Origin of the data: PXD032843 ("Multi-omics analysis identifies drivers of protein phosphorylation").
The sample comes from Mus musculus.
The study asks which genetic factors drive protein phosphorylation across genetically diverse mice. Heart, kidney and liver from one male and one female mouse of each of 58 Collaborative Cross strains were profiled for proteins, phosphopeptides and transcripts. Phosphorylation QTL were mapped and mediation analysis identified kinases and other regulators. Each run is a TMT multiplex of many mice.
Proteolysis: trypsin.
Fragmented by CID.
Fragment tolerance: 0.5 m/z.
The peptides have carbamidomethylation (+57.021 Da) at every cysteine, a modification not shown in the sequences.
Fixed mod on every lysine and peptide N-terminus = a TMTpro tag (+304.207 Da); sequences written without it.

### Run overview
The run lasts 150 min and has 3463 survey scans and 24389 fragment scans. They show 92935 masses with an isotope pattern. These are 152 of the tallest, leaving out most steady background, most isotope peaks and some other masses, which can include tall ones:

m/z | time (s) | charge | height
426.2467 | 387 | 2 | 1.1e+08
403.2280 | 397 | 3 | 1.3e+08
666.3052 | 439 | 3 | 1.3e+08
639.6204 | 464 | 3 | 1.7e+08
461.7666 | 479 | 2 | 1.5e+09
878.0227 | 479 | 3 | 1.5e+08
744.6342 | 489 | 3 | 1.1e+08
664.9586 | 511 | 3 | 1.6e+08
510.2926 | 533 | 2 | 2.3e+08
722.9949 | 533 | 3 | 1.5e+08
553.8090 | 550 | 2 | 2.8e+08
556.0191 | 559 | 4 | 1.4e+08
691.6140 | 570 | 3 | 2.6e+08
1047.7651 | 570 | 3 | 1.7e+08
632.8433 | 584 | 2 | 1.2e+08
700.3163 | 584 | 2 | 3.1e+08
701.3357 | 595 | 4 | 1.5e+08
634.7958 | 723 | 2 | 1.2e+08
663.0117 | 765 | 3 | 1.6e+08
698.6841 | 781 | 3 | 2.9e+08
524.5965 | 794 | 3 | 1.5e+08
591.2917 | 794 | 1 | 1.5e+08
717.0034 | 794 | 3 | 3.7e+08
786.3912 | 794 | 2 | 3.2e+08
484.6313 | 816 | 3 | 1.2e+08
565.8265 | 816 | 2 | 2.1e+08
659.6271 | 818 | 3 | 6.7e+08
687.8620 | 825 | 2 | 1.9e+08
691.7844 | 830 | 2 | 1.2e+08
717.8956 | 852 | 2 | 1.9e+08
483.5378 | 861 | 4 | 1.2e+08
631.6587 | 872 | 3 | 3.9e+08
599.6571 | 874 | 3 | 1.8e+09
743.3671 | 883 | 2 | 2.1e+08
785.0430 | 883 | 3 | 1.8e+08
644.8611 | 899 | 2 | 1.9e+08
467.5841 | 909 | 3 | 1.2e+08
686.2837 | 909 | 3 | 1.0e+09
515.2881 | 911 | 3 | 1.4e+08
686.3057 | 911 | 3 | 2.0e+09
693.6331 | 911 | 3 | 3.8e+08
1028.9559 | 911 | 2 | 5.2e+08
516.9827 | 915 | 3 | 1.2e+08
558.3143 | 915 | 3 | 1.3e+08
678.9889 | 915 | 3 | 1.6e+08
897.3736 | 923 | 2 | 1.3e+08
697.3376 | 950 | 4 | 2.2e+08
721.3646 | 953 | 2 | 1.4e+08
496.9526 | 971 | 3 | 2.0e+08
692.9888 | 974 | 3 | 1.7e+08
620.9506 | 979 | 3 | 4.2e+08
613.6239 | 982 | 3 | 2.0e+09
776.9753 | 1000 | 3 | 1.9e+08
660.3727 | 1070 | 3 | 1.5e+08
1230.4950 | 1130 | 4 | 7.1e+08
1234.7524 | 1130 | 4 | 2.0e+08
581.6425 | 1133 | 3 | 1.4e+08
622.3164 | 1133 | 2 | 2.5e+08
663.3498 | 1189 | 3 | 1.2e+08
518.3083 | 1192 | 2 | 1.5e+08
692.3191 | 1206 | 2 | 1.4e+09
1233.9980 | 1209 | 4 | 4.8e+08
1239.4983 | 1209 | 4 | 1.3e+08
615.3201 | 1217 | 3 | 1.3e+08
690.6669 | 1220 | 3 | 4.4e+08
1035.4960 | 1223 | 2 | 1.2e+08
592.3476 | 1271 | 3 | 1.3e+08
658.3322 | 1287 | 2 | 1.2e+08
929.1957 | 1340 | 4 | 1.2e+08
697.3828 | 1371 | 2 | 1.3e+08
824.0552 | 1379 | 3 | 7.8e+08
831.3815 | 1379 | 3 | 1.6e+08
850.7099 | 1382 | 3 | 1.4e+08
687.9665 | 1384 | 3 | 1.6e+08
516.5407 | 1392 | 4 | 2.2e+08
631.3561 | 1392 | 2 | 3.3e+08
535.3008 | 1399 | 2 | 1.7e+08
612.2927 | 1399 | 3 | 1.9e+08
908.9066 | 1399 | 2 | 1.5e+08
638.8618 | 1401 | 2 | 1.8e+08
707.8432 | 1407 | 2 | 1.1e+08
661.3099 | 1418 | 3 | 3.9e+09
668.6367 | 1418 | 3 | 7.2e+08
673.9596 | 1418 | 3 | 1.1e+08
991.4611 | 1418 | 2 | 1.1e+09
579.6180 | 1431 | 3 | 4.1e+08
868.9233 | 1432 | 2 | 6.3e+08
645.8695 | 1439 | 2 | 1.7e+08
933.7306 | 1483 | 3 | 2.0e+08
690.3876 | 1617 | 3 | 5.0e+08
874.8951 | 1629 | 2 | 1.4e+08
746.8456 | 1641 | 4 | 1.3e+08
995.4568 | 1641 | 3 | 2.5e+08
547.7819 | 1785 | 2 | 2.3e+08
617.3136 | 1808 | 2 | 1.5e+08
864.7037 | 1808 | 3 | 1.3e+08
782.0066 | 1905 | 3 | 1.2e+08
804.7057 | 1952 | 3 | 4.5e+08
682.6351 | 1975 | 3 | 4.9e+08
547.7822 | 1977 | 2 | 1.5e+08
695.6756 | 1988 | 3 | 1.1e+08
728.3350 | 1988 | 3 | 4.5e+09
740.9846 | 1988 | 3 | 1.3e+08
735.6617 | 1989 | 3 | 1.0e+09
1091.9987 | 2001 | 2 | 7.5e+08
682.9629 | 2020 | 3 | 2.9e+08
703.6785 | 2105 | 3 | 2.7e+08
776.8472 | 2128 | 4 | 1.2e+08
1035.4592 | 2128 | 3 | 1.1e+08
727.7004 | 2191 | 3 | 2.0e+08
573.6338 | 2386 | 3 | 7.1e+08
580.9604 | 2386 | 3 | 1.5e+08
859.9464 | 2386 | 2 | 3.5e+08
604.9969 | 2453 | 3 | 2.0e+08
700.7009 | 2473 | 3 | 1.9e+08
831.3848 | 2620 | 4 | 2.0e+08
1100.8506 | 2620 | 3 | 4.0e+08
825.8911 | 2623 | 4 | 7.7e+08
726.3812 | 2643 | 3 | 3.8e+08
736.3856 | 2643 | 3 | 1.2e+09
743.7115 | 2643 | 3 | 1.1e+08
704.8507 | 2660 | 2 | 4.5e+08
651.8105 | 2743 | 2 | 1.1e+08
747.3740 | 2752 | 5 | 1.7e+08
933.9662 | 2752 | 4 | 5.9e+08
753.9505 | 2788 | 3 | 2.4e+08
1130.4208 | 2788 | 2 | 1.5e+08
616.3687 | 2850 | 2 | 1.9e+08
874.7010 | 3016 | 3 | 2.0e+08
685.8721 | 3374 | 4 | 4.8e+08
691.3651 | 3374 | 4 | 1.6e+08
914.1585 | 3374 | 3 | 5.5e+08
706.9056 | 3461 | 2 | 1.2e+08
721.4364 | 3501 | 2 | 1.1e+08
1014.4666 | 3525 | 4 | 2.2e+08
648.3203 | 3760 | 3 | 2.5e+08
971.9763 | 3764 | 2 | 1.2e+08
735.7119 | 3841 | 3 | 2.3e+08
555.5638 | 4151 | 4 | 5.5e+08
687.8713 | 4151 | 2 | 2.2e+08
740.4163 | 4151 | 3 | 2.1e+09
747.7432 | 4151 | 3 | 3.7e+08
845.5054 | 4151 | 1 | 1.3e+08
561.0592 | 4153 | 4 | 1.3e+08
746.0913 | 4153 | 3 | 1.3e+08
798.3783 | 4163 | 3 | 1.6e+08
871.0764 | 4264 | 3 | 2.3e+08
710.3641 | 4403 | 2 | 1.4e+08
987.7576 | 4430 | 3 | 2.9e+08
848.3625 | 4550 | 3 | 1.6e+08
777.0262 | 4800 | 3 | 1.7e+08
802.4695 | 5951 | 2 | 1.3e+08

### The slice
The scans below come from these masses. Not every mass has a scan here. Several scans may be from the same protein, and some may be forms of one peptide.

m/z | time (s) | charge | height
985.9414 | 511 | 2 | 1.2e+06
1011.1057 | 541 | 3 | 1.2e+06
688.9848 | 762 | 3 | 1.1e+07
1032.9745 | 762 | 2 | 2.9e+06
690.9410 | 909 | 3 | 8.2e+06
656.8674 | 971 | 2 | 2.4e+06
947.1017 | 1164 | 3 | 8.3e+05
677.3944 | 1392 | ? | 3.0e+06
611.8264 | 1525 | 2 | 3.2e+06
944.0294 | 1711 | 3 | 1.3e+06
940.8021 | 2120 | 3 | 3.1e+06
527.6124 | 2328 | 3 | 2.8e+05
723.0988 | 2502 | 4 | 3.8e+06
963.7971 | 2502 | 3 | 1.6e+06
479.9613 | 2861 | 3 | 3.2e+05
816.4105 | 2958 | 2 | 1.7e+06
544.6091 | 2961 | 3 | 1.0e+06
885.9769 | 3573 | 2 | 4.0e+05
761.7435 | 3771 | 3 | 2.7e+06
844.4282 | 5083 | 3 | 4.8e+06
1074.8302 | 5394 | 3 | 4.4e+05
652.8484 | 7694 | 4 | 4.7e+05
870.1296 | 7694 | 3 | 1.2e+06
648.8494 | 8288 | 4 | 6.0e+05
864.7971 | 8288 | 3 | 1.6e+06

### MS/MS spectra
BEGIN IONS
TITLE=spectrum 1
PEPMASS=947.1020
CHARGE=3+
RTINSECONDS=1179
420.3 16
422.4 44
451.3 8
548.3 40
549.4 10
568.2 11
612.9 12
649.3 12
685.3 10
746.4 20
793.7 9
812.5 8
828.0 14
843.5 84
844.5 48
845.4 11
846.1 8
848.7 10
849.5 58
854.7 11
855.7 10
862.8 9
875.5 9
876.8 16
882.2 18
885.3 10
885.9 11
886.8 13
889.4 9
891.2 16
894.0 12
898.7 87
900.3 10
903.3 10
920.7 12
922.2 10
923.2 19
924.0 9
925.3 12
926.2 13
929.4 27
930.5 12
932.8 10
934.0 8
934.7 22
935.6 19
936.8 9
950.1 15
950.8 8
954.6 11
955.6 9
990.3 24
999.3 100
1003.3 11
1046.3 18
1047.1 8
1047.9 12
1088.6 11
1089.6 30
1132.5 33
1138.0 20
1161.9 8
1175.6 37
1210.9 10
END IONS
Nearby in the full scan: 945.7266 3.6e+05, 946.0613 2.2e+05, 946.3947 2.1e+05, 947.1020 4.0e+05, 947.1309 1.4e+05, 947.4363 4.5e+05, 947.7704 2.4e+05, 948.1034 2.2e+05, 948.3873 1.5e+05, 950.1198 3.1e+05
Explained peaks: 451.3 = y1 +K, 649.3 = y3 +TP, 746.4 = y4 +P, 843.5 = y5 +P, 422.4 = y5++, 1210.9 = y20++, 420.3 = b1 +D, 685.3 = b4 +GAH, 812.5 = b13++, 876.8 = b14++ +E, 934.7 = b15++ +D, 999.3 = b16++ +E, 612.9 = b10-H3PO4++, 828.0 = b14-H3PO4++, 950.1 = b16-H3PO4++, 548.3 = y2 or b3, 844.5 = y5 13C
Sequence: DGAHS[Phospho]GDPNSATEEDEPPTPK
Reliability: 55%
Other possibilities: DGAHSGDPNS[Phospho]ATEEDEPPTPK - 35%; DGAHSGDPNSAT[Phospho]EEDEPPTPK - 5%

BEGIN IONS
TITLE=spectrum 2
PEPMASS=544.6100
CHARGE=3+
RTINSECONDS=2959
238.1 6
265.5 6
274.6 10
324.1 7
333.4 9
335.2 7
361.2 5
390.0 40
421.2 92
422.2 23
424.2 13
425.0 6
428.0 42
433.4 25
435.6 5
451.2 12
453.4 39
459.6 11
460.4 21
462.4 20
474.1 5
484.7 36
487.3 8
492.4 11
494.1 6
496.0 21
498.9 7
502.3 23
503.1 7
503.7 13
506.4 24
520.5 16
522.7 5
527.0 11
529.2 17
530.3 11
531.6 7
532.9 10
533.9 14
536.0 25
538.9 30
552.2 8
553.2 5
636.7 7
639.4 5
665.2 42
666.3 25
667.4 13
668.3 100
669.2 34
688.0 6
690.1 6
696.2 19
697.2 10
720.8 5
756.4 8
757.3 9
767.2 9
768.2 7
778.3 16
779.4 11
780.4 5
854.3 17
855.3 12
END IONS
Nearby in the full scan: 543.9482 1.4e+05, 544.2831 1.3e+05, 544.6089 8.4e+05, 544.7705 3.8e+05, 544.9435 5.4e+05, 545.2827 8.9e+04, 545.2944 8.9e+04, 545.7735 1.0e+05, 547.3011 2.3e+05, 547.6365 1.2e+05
Explained peaks: 361.2 = y3 +SVR, 529.2 = y5 +PA, 696.2 = y6 +S[Phospho], 767.2 = y7 +A, 854.3 = y8 +S, 428.0 = y8++, 484.7 = y9++ +L, 665.2 = b3 +CSL, 778.3 = b4 +L, 335.2 = y7-H3PO4++, 459.6 = b6-H2O++, 538.9 = precursor-H2O+++, 697.2 = y6 13C, 855.3 = y8 13C
Sequence: CSLLSAS[Phospho]PASVR
Reliability: 98%

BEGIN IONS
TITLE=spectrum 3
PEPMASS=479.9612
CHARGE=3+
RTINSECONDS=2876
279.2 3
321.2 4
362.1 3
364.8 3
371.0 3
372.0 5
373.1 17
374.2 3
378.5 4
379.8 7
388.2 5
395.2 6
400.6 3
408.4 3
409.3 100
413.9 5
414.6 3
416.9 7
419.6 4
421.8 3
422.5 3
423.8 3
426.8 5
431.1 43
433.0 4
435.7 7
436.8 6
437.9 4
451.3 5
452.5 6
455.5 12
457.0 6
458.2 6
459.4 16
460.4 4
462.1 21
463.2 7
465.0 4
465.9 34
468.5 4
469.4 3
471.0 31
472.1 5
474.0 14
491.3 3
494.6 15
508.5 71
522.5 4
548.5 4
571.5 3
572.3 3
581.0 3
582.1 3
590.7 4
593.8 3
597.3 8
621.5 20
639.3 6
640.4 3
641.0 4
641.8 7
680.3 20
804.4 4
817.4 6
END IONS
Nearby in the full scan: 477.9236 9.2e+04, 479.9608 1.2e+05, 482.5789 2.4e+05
Explained peaks: 451.3 = y1 +K, 508.5 = y2 +G, 621.5 = y3 +I, 680.3 = b3 +VFE, 817.4 = b4 +H, 409.3 = b4++, 465.9 = b5++ +I, 494.6 = b6++ +G, 474.0 = precursor-H2O+++
Sequence: VFEHIGK
Reliability: 50%

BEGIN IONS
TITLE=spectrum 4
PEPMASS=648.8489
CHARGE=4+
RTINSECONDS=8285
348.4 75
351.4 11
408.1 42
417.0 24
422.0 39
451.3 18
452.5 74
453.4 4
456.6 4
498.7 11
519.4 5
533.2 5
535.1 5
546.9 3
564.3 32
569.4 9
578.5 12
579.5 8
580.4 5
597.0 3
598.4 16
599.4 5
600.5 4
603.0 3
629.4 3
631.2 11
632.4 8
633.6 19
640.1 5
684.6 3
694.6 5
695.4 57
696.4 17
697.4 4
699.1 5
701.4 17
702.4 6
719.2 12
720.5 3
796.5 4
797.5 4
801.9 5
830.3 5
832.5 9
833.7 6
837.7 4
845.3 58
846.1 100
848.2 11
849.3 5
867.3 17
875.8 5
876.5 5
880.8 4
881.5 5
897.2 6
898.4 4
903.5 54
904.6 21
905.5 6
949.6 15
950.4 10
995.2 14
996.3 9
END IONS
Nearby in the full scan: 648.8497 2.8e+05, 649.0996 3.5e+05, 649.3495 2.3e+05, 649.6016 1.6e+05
Explained peaks: 451.3 = y1 +K, 598.4 = y2 +F, 695.4 = y3 +P, 348.4 = y3++, 422.0 = y4++ +F, 845.3 = y12++, 519.4 = b2 +TL, 832.5 = b5 +ISL, 417.0 = b5++, 903.5 = b6 +A, 452.5 = b6++, 949.6 = b15++, 796.5 = y12-H3PO4++, 701.4 = b4-H2O, 564.3 = b9-H3PO4++, 599.4 = y2 13C, 696.4 = y3 13C, 702.4 = b4-H2O 13C, 833.7 = b5 13C, 904.6 = b6 13C
Sequence: TLISLAPGS[Phospho]PNPSMFPFK
Reliability: 95%

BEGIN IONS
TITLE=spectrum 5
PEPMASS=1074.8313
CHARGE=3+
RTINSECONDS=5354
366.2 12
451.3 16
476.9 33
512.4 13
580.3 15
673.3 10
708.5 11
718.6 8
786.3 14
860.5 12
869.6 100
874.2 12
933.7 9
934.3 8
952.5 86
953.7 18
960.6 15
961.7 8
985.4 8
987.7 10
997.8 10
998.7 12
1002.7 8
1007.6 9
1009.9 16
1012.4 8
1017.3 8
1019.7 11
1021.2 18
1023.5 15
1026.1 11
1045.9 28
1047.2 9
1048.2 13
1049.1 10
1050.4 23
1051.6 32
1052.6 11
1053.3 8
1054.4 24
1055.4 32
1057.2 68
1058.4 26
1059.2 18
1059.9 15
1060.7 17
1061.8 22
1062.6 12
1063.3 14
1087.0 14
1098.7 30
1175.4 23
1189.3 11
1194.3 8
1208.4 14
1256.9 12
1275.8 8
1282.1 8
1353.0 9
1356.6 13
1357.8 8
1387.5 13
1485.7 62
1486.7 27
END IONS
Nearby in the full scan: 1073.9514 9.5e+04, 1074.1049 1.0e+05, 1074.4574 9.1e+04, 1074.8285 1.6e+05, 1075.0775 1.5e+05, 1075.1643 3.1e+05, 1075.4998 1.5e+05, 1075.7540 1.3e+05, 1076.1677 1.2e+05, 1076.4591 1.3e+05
Explained peaks: 451.3 = y1 +K, 580.3 = y2 +E, 708.5 = y3 +Q, 952.5 = y5 +PF, 476.9 = y5++, 1023.5 = y6 +A, 512.4 = y6++, 869.6 = y12++, 998.7 = y14++ +EE, 1063.3 = y15++ +E, 1282.1 = y19++, 1098.7 = b7, 1356.6 = b9 +EE, 1485.7 = b10 +E, 860.5 = y12-H2O++, 1051.6 = b16-H3PO4++, 1087.0 = b17-H3PO4++, 953.7 = y5 13C, 1357.8 = b9 13C, 1486.7 = b10 13C
Sequence: LLEDVGS[Phospho]EEEPEEDDEAPFQEK
Reliability: 99%

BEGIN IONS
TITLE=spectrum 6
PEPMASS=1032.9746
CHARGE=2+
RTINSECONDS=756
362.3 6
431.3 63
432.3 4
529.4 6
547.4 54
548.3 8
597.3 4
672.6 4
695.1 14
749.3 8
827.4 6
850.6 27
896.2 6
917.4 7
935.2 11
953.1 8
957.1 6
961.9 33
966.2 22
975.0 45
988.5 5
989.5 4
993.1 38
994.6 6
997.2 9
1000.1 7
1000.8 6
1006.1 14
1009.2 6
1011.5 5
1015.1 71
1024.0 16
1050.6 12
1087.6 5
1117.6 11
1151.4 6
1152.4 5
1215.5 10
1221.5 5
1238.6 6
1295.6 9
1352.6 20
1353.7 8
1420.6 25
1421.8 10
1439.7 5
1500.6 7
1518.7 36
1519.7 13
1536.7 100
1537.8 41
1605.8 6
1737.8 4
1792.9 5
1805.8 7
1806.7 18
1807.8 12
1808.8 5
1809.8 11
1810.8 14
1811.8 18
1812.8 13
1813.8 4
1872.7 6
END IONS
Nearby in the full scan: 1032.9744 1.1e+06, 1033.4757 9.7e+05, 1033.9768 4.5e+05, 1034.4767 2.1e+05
Explained peaks: 547.4 = y5, 749.3 = y7 +SD, 850.6 = y8 +T, 1050.6 = y10 +AE, 1238.6 = y12 +ST, 1295.6 = y13 +G, 1352.6 = y14 +G, 1439.7 = y15 +S, 1536.7 = y16 +P, 362.3 = b1 +G, 827.4 = b6, 1215.5 = b10, 1518.7 = b13 +TSD, 1605.8 = y17-H3PO4, 431.3 = b2-H3PO4, 672.6 = b5-H3PO4, 917.4 = b8-H3PO4, 988.5 = b9-H3PO4, 1117.6 = b10-H3PO4, 1420.6 = b13-H3PO4, 1500.6 = b13-H2O, 1792.9 = b17-H3PO4, 1872.7 = b17-H2O, 1024.0 = precursor-H2O++, 432.3 = b2-H3PO4 13C, 548.3 = y5 13C, 1353.7 = y14 13C, 1421.8 = b13-H3PO4 13C, 1537.8 = y16 13C
Sequence: GS[Phospho]PSGGSTAETSDTASIR
Reliability: 99%

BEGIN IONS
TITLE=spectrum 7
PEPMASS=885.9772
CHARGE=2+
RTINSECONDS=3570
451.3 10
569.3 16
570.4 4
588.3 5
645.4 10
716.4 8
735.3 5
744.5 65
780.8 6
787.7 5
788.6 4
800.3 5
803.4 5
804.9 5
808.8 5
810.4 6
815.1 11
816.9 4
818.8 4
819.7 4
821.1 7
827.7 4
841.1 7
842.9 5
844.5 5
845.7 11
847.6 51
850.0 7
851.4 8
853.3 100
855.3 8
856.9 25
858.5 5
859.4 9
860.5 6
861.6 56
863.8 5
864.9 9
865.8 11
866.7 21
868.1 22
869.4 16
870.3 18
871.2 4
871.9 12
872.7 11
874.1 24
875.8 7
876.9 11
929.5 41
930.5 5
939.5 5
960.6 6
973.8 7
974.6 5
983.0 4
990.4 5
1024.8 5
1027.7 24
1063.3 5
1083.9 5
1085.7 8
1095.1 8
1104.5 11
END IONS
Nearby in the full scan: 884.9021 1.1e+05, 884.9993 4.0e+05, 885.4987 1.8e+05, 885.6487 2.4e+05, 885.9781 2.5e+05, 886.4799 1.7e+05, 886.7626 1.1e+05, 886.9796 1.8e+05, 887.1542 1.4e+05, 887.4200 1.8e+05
Explained peaks: 569.3 = y5, 1027.7 = y9, 588.3 = b3 +PSV, 645.4 = b4 +G, 744.5 = b5 +V, 735.3 = y7-H3PO4, 929.5 = y9-H3PO4, 1085.7 = y11-H3PO4, 1104.5 = b9-H3PO4, 716.4 = a5, 876.9 = precursor-H2O++
Sequence: PSVGVPPPS[Phospho]PSLPR
Reliability: 80%

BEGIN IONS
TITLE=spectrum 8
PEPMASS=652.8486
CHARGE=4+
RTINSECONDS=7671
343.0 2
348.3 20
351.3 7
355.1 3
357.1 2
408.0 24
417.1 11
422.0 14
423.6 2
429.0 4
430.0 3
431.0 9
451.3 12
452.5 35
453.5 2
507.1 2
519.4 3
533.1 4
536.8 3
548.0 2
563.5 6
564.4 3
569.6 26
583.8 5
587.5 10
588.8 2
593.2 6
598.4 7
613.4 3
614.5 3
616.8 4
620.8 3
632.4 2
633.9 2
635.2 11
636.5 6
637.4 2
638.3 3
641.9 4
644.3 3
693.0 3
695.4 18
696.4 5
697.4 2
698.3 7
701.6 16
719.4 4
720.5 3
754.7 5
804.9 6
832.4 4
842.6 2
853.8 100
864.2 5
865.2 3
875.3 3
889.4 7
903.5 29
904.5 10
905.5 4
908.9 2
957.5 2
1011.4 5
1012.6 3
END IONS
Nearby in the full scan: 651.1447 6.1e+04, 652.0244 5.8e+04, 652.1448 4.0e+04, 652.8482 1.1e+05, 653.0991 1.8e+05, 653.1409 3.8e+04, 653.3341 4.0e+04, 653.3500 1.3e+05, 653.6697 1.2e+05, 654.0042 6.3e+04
Relative to scan 4, this peptide measures about 16.00 Da heavier. The peaks in common include that scan's b5++, b6, b6++, y1, y2, y3, y3++ and y4++. Moved by the same mass, divided by the ion's charge: scan 4's y12++ to 853.8.
Explained peaks: 451.3 = y1 +K, 598.4 = y2 +F, 695.4 = y3 +P, 348.3 = y3++, 842.6 = y4 +F, 422.0 = y4++, 587.5 = y7++ +PSM[Oxidation], 853.8 = y12++, 519.4 = b2 +TL, 632.4 = b3 +I, 719.4 = b4 +S, 832.4 = b5 +L, 417.1 = b5++, 903.5 = b6 +A, 452.5 = b6++, 696.4 = y3 13C, 720.5 = b4 13C, 904.5 = b6 13C
Sequence: TLISLAPGS[Phospho]PNPSM[Oxidation]FPFK
Reliability: 95%

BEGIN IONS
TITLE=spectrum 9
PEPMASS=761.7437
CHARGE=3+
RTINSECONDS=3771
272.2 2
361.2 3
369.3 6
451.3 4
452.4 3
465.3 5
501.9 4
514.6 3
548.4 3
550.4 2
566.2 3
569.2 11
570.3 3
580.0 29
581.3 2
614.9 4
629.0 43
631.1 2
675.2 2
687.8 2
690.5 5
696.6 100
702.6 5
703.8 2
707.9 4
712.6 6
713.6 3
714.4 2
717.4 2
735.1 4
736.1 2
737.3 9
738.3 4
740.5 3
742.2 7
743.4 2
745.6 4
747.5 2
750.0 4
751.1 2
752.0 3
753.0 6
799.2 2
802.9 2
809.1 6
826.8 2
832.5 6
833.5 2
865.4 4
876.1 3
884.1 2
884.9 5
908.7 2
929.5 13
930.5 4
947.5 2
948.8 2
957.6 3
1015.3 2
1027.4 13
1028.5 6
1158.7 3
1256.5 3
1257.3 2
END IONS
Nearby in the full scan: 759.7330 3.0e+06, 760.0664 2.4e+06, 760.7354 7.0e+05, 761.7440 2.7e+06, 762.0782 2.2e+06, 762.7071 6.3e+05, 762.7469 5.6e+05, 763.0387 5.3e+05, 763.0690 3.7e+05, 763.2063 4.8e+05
Explained peaks: 569.2 = y5, 1027.4 = y9, 737.3 = b1 +K, 1256.5 = b6, 629.0 = b6++, 832.5 = y8-H3PO4, 929.5 = y9-H3PO4, 465.3 = y9-H3PO4++, 1158.7 = b6-H3PO4, 580.0 = b6-H3PO4++, 809.1 = b10-H3PO4++, 957.6 = b13-H3PO4++, 570.3 = y5 13C, 738.3 = b1 13C, 833.5 = y8-H3PO4 13C, 1257.3 = b6 13C
Sequence: KPS[Phospho]VGVPPPS[Phospho]PSLPR
Reliability: 98%

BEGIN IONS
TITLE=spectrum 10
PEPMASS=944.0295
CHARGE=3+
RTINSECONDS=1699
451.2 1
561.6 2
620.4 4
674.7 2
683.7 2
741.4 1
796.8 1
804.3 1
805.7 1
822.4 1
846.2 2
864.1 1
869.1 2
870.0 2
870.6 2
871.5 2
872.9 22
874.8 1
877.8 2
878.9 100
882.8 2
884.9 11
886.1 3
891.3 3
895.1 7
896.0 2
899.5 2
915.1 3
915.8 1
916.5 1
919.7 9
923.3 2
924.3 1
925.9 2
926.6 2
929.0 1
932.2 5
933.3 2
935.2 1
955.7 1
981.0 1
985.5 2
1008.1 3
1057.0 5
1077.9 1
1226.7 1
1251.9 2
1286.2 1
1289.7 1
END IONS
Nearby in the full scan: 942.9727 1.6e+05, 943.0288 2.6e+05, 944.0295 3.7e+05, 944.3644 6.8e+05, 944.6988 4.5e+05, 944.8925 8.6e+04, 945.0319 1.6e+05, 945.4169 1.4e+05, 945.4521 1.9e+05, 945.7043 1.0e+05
Explained peaks: none made
Sequence: unidentified

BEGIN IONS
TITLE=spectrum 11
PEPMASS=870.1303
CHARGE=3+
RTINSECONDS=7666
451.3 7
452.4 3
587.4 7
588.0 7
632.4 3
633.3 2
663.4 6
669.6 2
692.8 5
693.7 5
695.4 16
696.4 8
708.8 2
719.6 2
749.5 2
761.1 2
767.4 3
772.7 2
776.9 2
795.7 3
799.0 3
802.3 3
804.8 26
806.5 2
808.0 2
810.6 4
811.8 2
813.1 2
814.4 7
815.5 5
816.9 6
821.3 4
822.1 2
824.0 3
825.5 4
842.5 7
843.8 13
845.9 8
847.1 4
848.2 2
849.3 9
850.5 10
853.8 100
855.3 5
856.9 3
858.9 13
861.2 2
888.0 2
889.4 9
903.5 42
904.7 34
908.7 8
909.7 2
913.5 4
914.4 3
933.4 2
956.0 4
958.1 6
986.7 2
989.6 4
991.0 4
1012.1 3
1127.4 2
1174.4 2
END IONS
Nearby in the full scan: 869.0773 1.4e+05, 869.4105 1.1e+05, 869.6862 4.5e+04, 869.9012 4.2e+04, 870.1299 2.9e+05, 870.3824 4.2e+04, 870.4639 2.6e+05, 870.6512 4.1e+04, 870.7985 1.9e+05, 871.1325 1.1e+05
The same neutral mass as scan 8, in a different charge state and at about the same time. Shared peaks include that scan's b3, b6, y1, y3, y4 and y12++.
Explained peaks: 451.3 = y1 +K, 695.4 = y3 +PF, 842.5 = y4 +F, 989.6 = y5 +M[Oxidation], 804.8 = y11++, 853.8 = y12++ +P, 889.4 = y13++ +A, 632.4 = b3 +TLI, 903.5 = b6 +SLA, 452.4 = y1 13C, 696.4 = y3 13C
Sequence: TLISLAPGS[Phospho]PNPSM[Oxidation]FPFK
Reliability: 99%

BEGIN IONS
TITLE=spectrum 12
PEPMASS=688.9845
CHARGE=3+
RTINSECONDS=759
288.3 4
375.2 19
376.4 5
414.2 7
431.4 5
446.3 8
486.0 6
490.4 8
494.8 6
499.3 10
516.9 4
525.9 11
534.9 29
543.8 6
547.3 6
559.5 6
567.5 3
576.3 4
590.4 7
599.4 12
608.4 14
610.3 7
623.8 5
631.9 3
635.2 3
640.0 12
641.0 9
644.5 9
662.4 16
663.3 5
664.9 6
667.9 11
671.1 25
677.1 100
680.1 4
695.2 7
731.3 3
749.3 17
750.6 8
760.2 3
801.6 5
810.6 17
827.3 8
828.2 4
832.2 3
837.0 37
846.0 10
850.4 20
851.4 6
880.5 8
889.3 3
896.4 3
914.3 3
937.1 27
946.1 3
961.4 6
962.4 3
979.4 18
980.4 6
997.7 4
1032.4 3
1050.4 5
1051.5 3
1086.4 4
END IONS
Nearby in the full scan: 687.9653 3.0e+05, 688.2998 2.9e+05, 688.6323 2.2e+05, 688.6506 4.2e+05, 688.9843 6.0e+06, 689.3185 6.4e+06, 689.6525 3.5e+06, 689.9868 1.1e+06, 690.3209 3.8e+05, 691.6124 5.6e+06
The same neutral mass as scan 6, at another charge and at about the same time. Shared peaks include scan 6's b6, y5, y7, y8 and y10.
Explained peaks: 288.3 = y2 +IR, 375.2 = y3 +S, 446.3 = y4 +A, 547.3 = y5 +T, 662.4 = y6 +D, 749.3 = y7 +S, 850.4 = y8 +T, 979.4 = y9 +E, 490.4 = y9++, 1050.4 = y10 +A, 525.9 = y10++, 576.3 = y11++ +T, 677.1 = y14++ +GGS, 827.3 = b6, 914.3 = b7 +S, 1086.4 = b9 +TA, 543.8 = b9++, 608.4 = b10++ +E, 810.6 = b14++, 846.0 = b15++ +A, 889.3 = b16++ +S, 961.4 = y9-H2O, 1032.4 = y10-H2O, 667.9 = y14-H2O++, 896.4 = b7-H2O, 494.8 = b9-H3PO4++, 534.9 = b9-H2O++, 599.4 = b10-H2O++, 837.0 = b15-H2O++, 937.1 = b17-H2O++, 376.4 = y3 13C, 663.3 = y6 13C, 828.2 = b6 13C, 851.4 = y8 13C, 980.4 = y9 13C, 1051.5 = y10 13C
Sequence: GS[Phospho]PSGGSTAETSDTASIR
Reliability: 90%
Other possibilities: GSPS[Phospho]GGSTAETSDTASIR - 5%

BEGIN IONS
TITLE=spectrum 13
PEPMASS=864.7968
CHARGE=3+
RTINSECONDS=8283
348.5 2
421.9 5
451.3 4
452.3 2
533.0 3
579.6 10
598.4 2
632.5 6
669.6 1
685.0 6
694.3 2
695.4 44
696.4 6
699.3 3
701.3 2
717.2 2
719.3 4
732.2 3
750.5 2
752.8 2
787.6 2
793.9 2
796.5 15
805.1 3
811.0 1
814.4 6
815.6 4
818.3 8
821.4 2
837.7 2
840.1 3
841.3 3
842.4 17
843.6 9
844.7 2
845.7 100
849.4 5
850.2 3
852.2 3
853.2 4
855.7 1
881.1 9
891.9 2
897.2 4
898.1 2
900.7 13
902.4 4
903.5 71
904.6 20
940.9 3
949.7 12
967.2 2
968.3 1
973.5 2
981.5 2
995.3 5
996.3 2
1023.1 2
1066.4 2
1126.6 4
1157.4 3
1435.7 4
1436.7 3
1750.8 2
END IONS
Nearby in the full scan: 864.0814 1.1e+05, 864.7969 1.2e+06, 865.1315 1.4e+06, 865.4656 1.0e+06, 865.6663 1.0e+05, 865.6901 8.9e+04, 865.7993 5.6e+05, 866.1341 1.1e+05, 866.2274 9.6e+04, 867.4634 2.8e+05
Same neutral mass as scan 4, in a different charge state and at about the same time. Recurring here: that scan's b6, b15++, y1, y2, y3, y4++ and y12++.
Explained peaks: 451.3 = y1 +K, 598.4 = y2 +F, 695.4 = y3 +P, 842.4 = y4 +F, 421.9 = y4++, 973.5 = y5 +M, 579.6 = y7++ +PS, 685.0 = y9++ +PN, 845.7 = y12++ +PGS[Phospho], 881.1 = y13++ +A, 981.5 = y15++ +SL, 632.5 = b3 +TLI, 903.5 = b6 +SLA, 1435.7 = b11, 1750.8 = b14 +PSM, 949.7 = b15++ +F, 796.5 = y12-H3PO4++, 814.4 = b5-H2O, 1126.6 = b9-H3PO4, 900.7 = b15-H3PO4++, 452.3 = y1 13C, 696.4 = y3 13C, 904.6 = b6 13C, 1436.7 = b11 13C
Sequence: TLISLAPGS[Phospho]PNPSMFPFK
Reliability: 99%

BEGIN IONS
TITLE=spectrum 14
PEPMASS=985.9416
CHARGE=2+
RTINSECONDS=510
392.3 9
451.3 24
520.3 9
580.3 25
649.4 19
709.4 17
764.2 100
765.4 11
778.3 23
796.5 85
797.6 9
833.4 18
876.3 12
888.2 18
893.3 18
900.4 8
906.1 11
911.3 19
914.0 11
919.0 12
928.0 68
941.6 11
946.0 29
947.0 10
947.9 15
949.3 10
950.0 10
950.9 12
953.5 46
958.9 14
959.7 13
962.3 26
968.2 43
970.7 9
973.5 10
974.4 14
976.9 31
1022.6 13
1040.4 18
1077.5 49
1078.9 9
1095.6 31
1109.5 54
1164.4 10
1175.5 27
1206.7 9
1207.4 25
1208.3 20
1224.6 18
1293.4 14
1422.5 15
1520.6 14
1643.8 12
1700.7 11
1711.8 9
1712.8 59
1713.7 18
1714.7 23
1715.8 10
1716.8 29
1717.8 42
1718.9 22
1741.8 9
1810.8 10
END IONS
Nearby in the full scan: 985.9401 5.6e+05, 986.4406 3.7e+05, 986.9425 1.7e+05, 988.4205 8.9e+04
Explained peaks: 451.3 = y1 +K, 580.3 = y2 +E, 709.4 = y3 +E, 796.5 = y4 +S, 911.3 = y5 +D, 1040.4 = y6 +E, 1207.4 = y7 +S[Phospho], 392.3 = b1 +S, 520.3 = b2 +Q, 649.4 = b3 +E, 764.2 = b4 +D, 1175.5 = b7 +S[Phospho]ED, 1520.6 = b10 +SEE, 778.3 = y4-H2O, 1109.5 = y7-H3PO4, 1224.6 = y8-H3PO4, 833.4 = b5-H3PO4, 1077.5 = b7-H3PO4, 1422.5 = b10-H3PO4, 976.9 = precursor-H2O++, 765.4 = b4 13C, 797.6 = y4 13C, 1208.3 = y7 13C
Sequence: SQEDS[Phospho]EDSEEK
Reliability: 90%
Other possibilities: SQEDSEDS[Phospho]EEK - 5%

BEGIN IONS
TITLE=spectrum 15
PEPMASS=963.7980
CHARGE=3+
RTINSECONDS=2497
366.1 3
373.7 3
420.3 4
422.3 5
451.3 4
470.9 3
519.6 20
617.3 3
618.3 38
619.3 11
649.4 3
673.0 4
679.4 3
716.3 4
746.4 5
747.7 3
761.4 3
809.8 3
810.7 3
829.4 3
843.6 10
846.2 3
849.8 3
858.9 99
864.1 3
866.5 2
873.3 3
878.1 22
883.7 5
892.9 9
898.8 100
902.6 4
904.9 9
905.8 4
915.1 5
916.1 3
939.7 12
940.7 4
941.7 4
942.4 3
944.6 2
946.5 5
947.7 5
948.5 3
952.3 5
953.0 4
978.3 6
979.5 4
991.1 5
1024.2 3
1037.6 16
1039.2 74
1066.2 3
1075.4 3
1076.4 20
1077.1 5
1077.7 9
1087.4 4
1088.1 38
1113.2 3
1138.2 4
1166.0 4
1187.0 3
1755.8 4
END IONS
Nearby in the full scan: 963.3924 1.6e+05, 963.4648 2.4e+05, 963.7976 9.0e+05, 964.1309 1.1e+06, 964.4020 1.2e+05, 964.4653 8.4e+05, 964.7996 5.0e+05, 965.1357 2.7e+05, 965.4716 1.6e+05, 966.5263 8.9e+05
Explained peaks: 451.3 = y1 +K, 649.4 = y3 +PT, 746.4 = y4 +P, 373.7 = y4++, 843.6 = y5 +P, 422.3 = y5++, 470.9 = y6++ +P, 1037.6 = y7 +P, 519.6 = y7++, 761.4 = y11++, 1039.2 = y16++, 420.3 = b1 +D, 716.3 = b3 +ES[Phospho], 892.9 = y14-H3PO4++, 941.7 = y15-H3PO4++, 618.3 = b3-H3PO4, 1076.4 = b7-H3PO4, 878.1 = b13-H3PO4++, 619.3 = b3-H3PO4 13C
Sequence: DES[Phospho]PPPS[Phospho]PPPSYHPPPPPTK
Reliability: 90%

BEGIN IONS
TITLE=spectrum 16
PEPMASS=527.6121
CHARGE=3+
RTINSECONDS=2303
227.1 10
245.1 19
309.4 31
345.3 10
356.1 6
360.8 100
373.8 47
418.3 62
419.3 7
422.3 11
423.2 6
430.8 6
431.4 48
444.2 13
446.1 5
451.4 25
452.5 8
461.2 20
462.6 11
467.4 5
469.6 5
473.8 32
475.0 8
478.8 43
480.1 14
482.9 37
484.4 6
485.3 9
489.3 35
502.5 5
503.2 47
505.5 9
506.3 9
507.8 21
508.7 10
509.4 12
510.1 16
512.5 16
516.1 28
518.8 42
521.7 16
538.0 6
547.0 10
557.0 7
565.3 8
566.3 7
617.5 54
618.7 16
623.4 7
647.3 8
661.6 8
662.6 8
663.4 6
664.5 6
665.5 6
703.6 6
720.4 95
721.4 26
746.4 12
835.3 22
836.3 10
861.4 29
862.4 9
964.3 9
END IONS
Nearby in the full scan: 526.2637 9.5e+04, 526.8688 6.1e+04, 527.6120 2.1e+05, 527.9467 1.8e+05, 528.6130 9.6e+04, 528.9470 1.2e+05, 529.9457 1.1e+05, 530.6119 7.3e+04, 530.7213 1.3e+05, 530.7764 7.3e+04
Explained peaks: 345.3 = y3 +GLR, 623.4 = y5 +DY, 720.4 = y6 +P, 360.8 = y6++, 835.3 = y7 +D, 964.3 = y8 +E, 482.9 = y8++, 547.0 = y9++ +Q, 489.3 = b2 +LA, 617.5 = b3 +Q, 746.4 = b4 +E, 861.4 = b5 +D, 431.4 = b5++, 647.3 = b9++, 422.3 = b5-H2O++, 461.2 = a2, 418.3 = y7++ or b1, 521.7 = precursor-H2O+++, 721.4 = y6 13C, 836.3 = y7 13C, 862.4 = b5 13C
Sequence: LAQEDPDYGLR
Reliability: 99%

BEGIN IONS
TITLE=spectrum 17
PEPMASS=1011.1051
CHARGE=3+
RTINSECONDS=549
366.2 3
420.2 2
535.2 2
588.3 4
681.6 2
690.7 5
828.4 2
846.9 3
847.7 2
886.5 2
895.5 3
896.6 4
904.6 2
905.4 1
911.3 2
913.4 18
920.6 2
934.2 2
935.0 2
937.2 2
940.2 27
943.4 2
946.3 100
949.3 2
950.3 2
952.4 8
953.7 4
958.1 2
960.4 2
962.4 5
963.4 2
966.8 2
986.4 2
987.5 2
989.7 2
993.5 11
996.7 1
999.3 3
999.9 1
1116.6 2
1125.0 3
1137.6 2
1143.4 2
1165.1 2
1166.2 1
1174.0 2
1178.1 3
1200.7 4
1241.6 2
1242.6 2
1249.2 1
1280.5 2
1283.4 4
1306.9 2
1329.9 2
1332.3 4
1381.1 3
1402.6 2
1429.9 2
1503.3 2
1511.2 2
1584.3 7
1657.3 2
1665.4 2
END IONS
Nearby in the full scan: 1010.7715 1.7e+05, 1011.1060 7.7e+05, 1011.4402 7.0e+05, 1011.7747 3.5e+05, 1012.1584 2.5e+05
Explained peaks: 588.3 = y2 +HK, 690.7 = y6++, 953.7 = y10++, 535.2 = b2 +DD, 846.9 = y9-H3PO4++, 904.6 = y10-H3PO4++
Sequence: DDS[Phospho]HSAEDS[Phospho]EDEKDDHK
Reliability: 55%
Other possibilities: DDSHS[Phospho]AEDS[Phospho]EDEKDDHK - 35%

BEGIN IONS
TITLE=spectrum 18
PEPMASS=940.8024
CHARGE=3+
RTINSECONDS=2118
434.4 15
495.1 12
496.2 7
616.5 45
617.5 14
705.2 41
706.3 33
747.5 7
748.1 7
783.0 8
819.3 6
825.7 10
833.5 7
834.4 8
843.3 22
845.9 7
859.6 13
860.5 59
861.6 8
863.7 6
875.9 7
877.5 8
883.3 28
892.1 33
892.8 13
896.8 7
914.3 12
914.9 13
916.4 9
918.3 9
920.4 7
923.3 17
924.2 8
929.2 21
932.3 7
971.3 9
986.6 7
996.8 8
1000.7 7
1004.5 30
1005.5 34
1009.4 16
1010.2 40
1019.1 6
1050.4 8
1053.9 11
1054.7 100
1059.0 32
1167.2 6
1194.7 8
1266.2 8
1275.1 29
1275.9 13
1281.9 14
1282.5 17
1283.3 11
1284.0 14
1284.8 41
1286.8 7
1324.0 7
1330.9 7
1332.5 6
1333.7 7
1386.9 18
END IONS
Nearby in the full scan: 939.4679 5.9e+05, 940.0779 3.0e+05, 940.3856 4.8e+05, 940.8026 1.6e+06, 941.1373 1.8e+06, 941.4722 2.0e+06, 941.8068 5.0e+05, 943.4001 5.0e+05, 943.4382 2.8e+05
Explained peaks: 705.2 = y7, 1004.5 = y10 +PSD, 747.5 = y12++ +GK, 783.0 = y13++ +A, 833.5 = y14++ +T, 434.4 = b1 +E, 860.5 = b5, 1059.0 = b14++, 1266.2 = b19++, 932.3 = y16-H3PO4++, 996.8 = y17-H3PO4++, 616.5 = b3-H2O, 1286.8 = b10-H3PO4, 1009.4 = b14-H3PO4++, 1275.1 = b20-H3PO4++, 617.5 = b3-H2O 13C, 861.6 = b5 13C
Sequence: ELSPEQS[Phospho]TAGKPSDGSSALDR
Reliability: 65%
Other possibilities: ELS[Phospho]PEQSTAGKPSDGSSALDR - 30%; ELSPEQST[Phospho]AGKPSDGSSALDR - 5%

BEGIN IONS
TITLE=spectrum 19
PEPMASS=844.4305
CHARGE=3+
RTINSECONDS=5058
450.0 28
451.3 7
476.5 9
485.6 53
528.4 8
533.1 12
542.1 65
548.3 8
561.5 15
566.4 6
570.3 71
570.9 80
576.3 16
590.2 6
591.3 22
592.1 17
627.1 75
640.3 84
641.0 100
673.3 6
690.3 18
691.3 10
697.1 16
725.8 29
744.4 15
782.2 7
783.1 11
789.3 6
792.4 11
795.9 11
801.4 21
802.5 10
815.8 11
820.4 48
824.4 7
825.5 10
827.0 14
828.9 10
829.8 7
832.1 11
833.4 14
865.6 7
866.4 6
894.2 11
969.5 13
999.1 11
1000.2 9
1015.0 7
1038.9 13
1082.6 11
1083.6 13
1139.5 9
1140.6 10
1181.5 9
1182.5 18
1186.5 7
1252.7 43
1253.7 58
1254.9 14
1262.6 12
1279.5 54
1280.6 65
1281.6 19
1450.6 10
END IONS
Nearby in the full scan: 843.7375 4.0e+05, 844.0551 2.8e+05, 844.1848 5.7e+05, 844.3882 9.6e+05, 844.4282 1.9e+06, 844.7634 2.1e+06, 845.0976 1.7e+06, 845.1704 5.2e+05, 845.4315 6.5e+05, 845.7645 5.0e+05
Explained peaks: 690.3 = y6, 789.3 = y7 +V, 1182.5 = y10 +S[Phospho]PE, 1279.5 = y11 +P, 640.3 = y11++, 697.1 = y12++ +L, 576.3 = b3 +AEA, 744.4 = b5 +PA, 801.4 = b6 +G, 969.5 = b8 +PA, 1082.6 = b9 +L, 1139.5 = b10 +G, 570.3 = b10++, 1252.7 = b11 +L, 627.1 = b11++, 591.3 = y11-H3PO4++, 548.3 = a3, 691.3 = y6 13C, 802.5 = b6 13C
Sequence: AEAPAGPALGLPS[Phospho]PEVESGLER
Reliability: 95%
Other possibilities: AEAPAGPALGLPSPEVES[Phospho]GLER - 5%

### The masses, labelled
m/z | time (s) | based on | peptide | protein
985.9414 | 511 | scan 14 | SQEDS[Phospho]EDSEEK (site uncertain) | Nucks1
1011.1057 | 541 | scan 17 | DDS[Phospho]HSAEDS[Phospho]EDEKDDHK (site uncertain) | Nucks1
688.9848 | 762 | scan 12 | GS[Phospho]PSGGSTAETSDTASIR (site uncertain) | Nhsl3
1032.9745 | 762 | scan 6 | GS[Phospho]PSGGSTAETSDTASIR | Nhsl3
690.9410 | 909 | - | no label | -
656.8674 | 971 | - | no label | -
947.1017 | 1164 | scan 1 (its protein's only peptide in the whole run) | DGAHS[Phospho]GDPNSATEEDEPPTPK (site uncertain) | Tbc1d9b (rests on one peptide)
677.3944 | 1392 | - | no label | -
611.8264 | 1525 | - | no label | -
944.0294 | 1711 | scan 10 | no label | -
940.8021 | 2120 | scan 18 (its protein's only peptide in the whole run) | ELSPEQS[Phospho]TAGKPSDGSSALDR (site uncertain) | Gnl3 (rests on one peptide)
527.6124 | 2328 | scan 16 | LAQEDPDYGLR | Cat
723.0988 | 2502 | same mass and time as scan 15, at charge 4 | DES[Phospho]PPPS[Phospho]PPPSYHPPPPPTK | Nhsl3
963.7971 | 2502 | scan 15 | DES[Phospho]PPPS[Phospho]PPPSYHPPPPPTK | Nhsl3
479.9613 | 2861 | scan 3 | VFEHIGK (only a guess) | Cat, if the peptide is right
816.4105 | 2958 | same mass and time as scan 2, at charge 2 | CSLLSAS[Phospho]PASVR | Nhsl3
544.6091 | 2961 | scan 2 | CSLLSAS[Phospho]PASVR | Nhsl3
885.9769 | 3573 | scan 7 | PSVGVPPPS[Phospho]PSLPR (uncertain) | Nhsl3, if the peptide is right
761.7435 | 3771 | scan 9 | KPS[Phospho]VGVPPPS[Phospho]PSLPR | Nhsl3
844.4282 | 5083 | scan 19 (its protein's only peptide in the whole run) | AEAPAGPALGLPS[Phospho]PEVESGLER (site uncertain) | Ncbp3 (rests on one peptide)
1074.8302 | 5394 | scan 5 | LLEDVGS[Phospho]EEEPEEDDEAPFQEK | Nucks1
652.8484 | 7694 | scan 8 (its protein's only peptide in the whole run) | TLISLAPGS[Phospho]PNPSM[Oxidation]FPFK | Aadat (rests on one peptide)
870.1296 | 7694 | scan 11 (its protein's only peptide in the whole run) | TLISLAPGS[Phospho]PNPSM[Oxidation]FPFK | Aadat (rests on one peptide)
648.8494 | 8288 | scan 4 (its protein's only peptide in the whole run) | TLISLAPGS[Phospho]PNPSMFPFK | Aadat (rests on one peptide)
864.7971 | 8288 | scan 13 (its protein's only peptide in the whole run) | TLISLAPGS[Phospho]PNPSMFPFK | Aadat (rests on one peptide)

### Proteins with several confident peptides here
- Scans 2, 6, 9, 12 and 15: 4 peptides of NHS-like protein 3 (Nhsl3, A2A7S8). These scans cover residues 319-330, 401-418, 665-684 and 950-964 of its 1013 residues. Scan 7 may belong here too.
- Scans 5, 14 and 17: 3 peptides of Nuclear ubiquitous casein and cyclin-dependent kinase substrate 1 (Nucks1, Q80XU3). These scans cover residues 54-64, 71-87 and 107-128 of its 234 residues.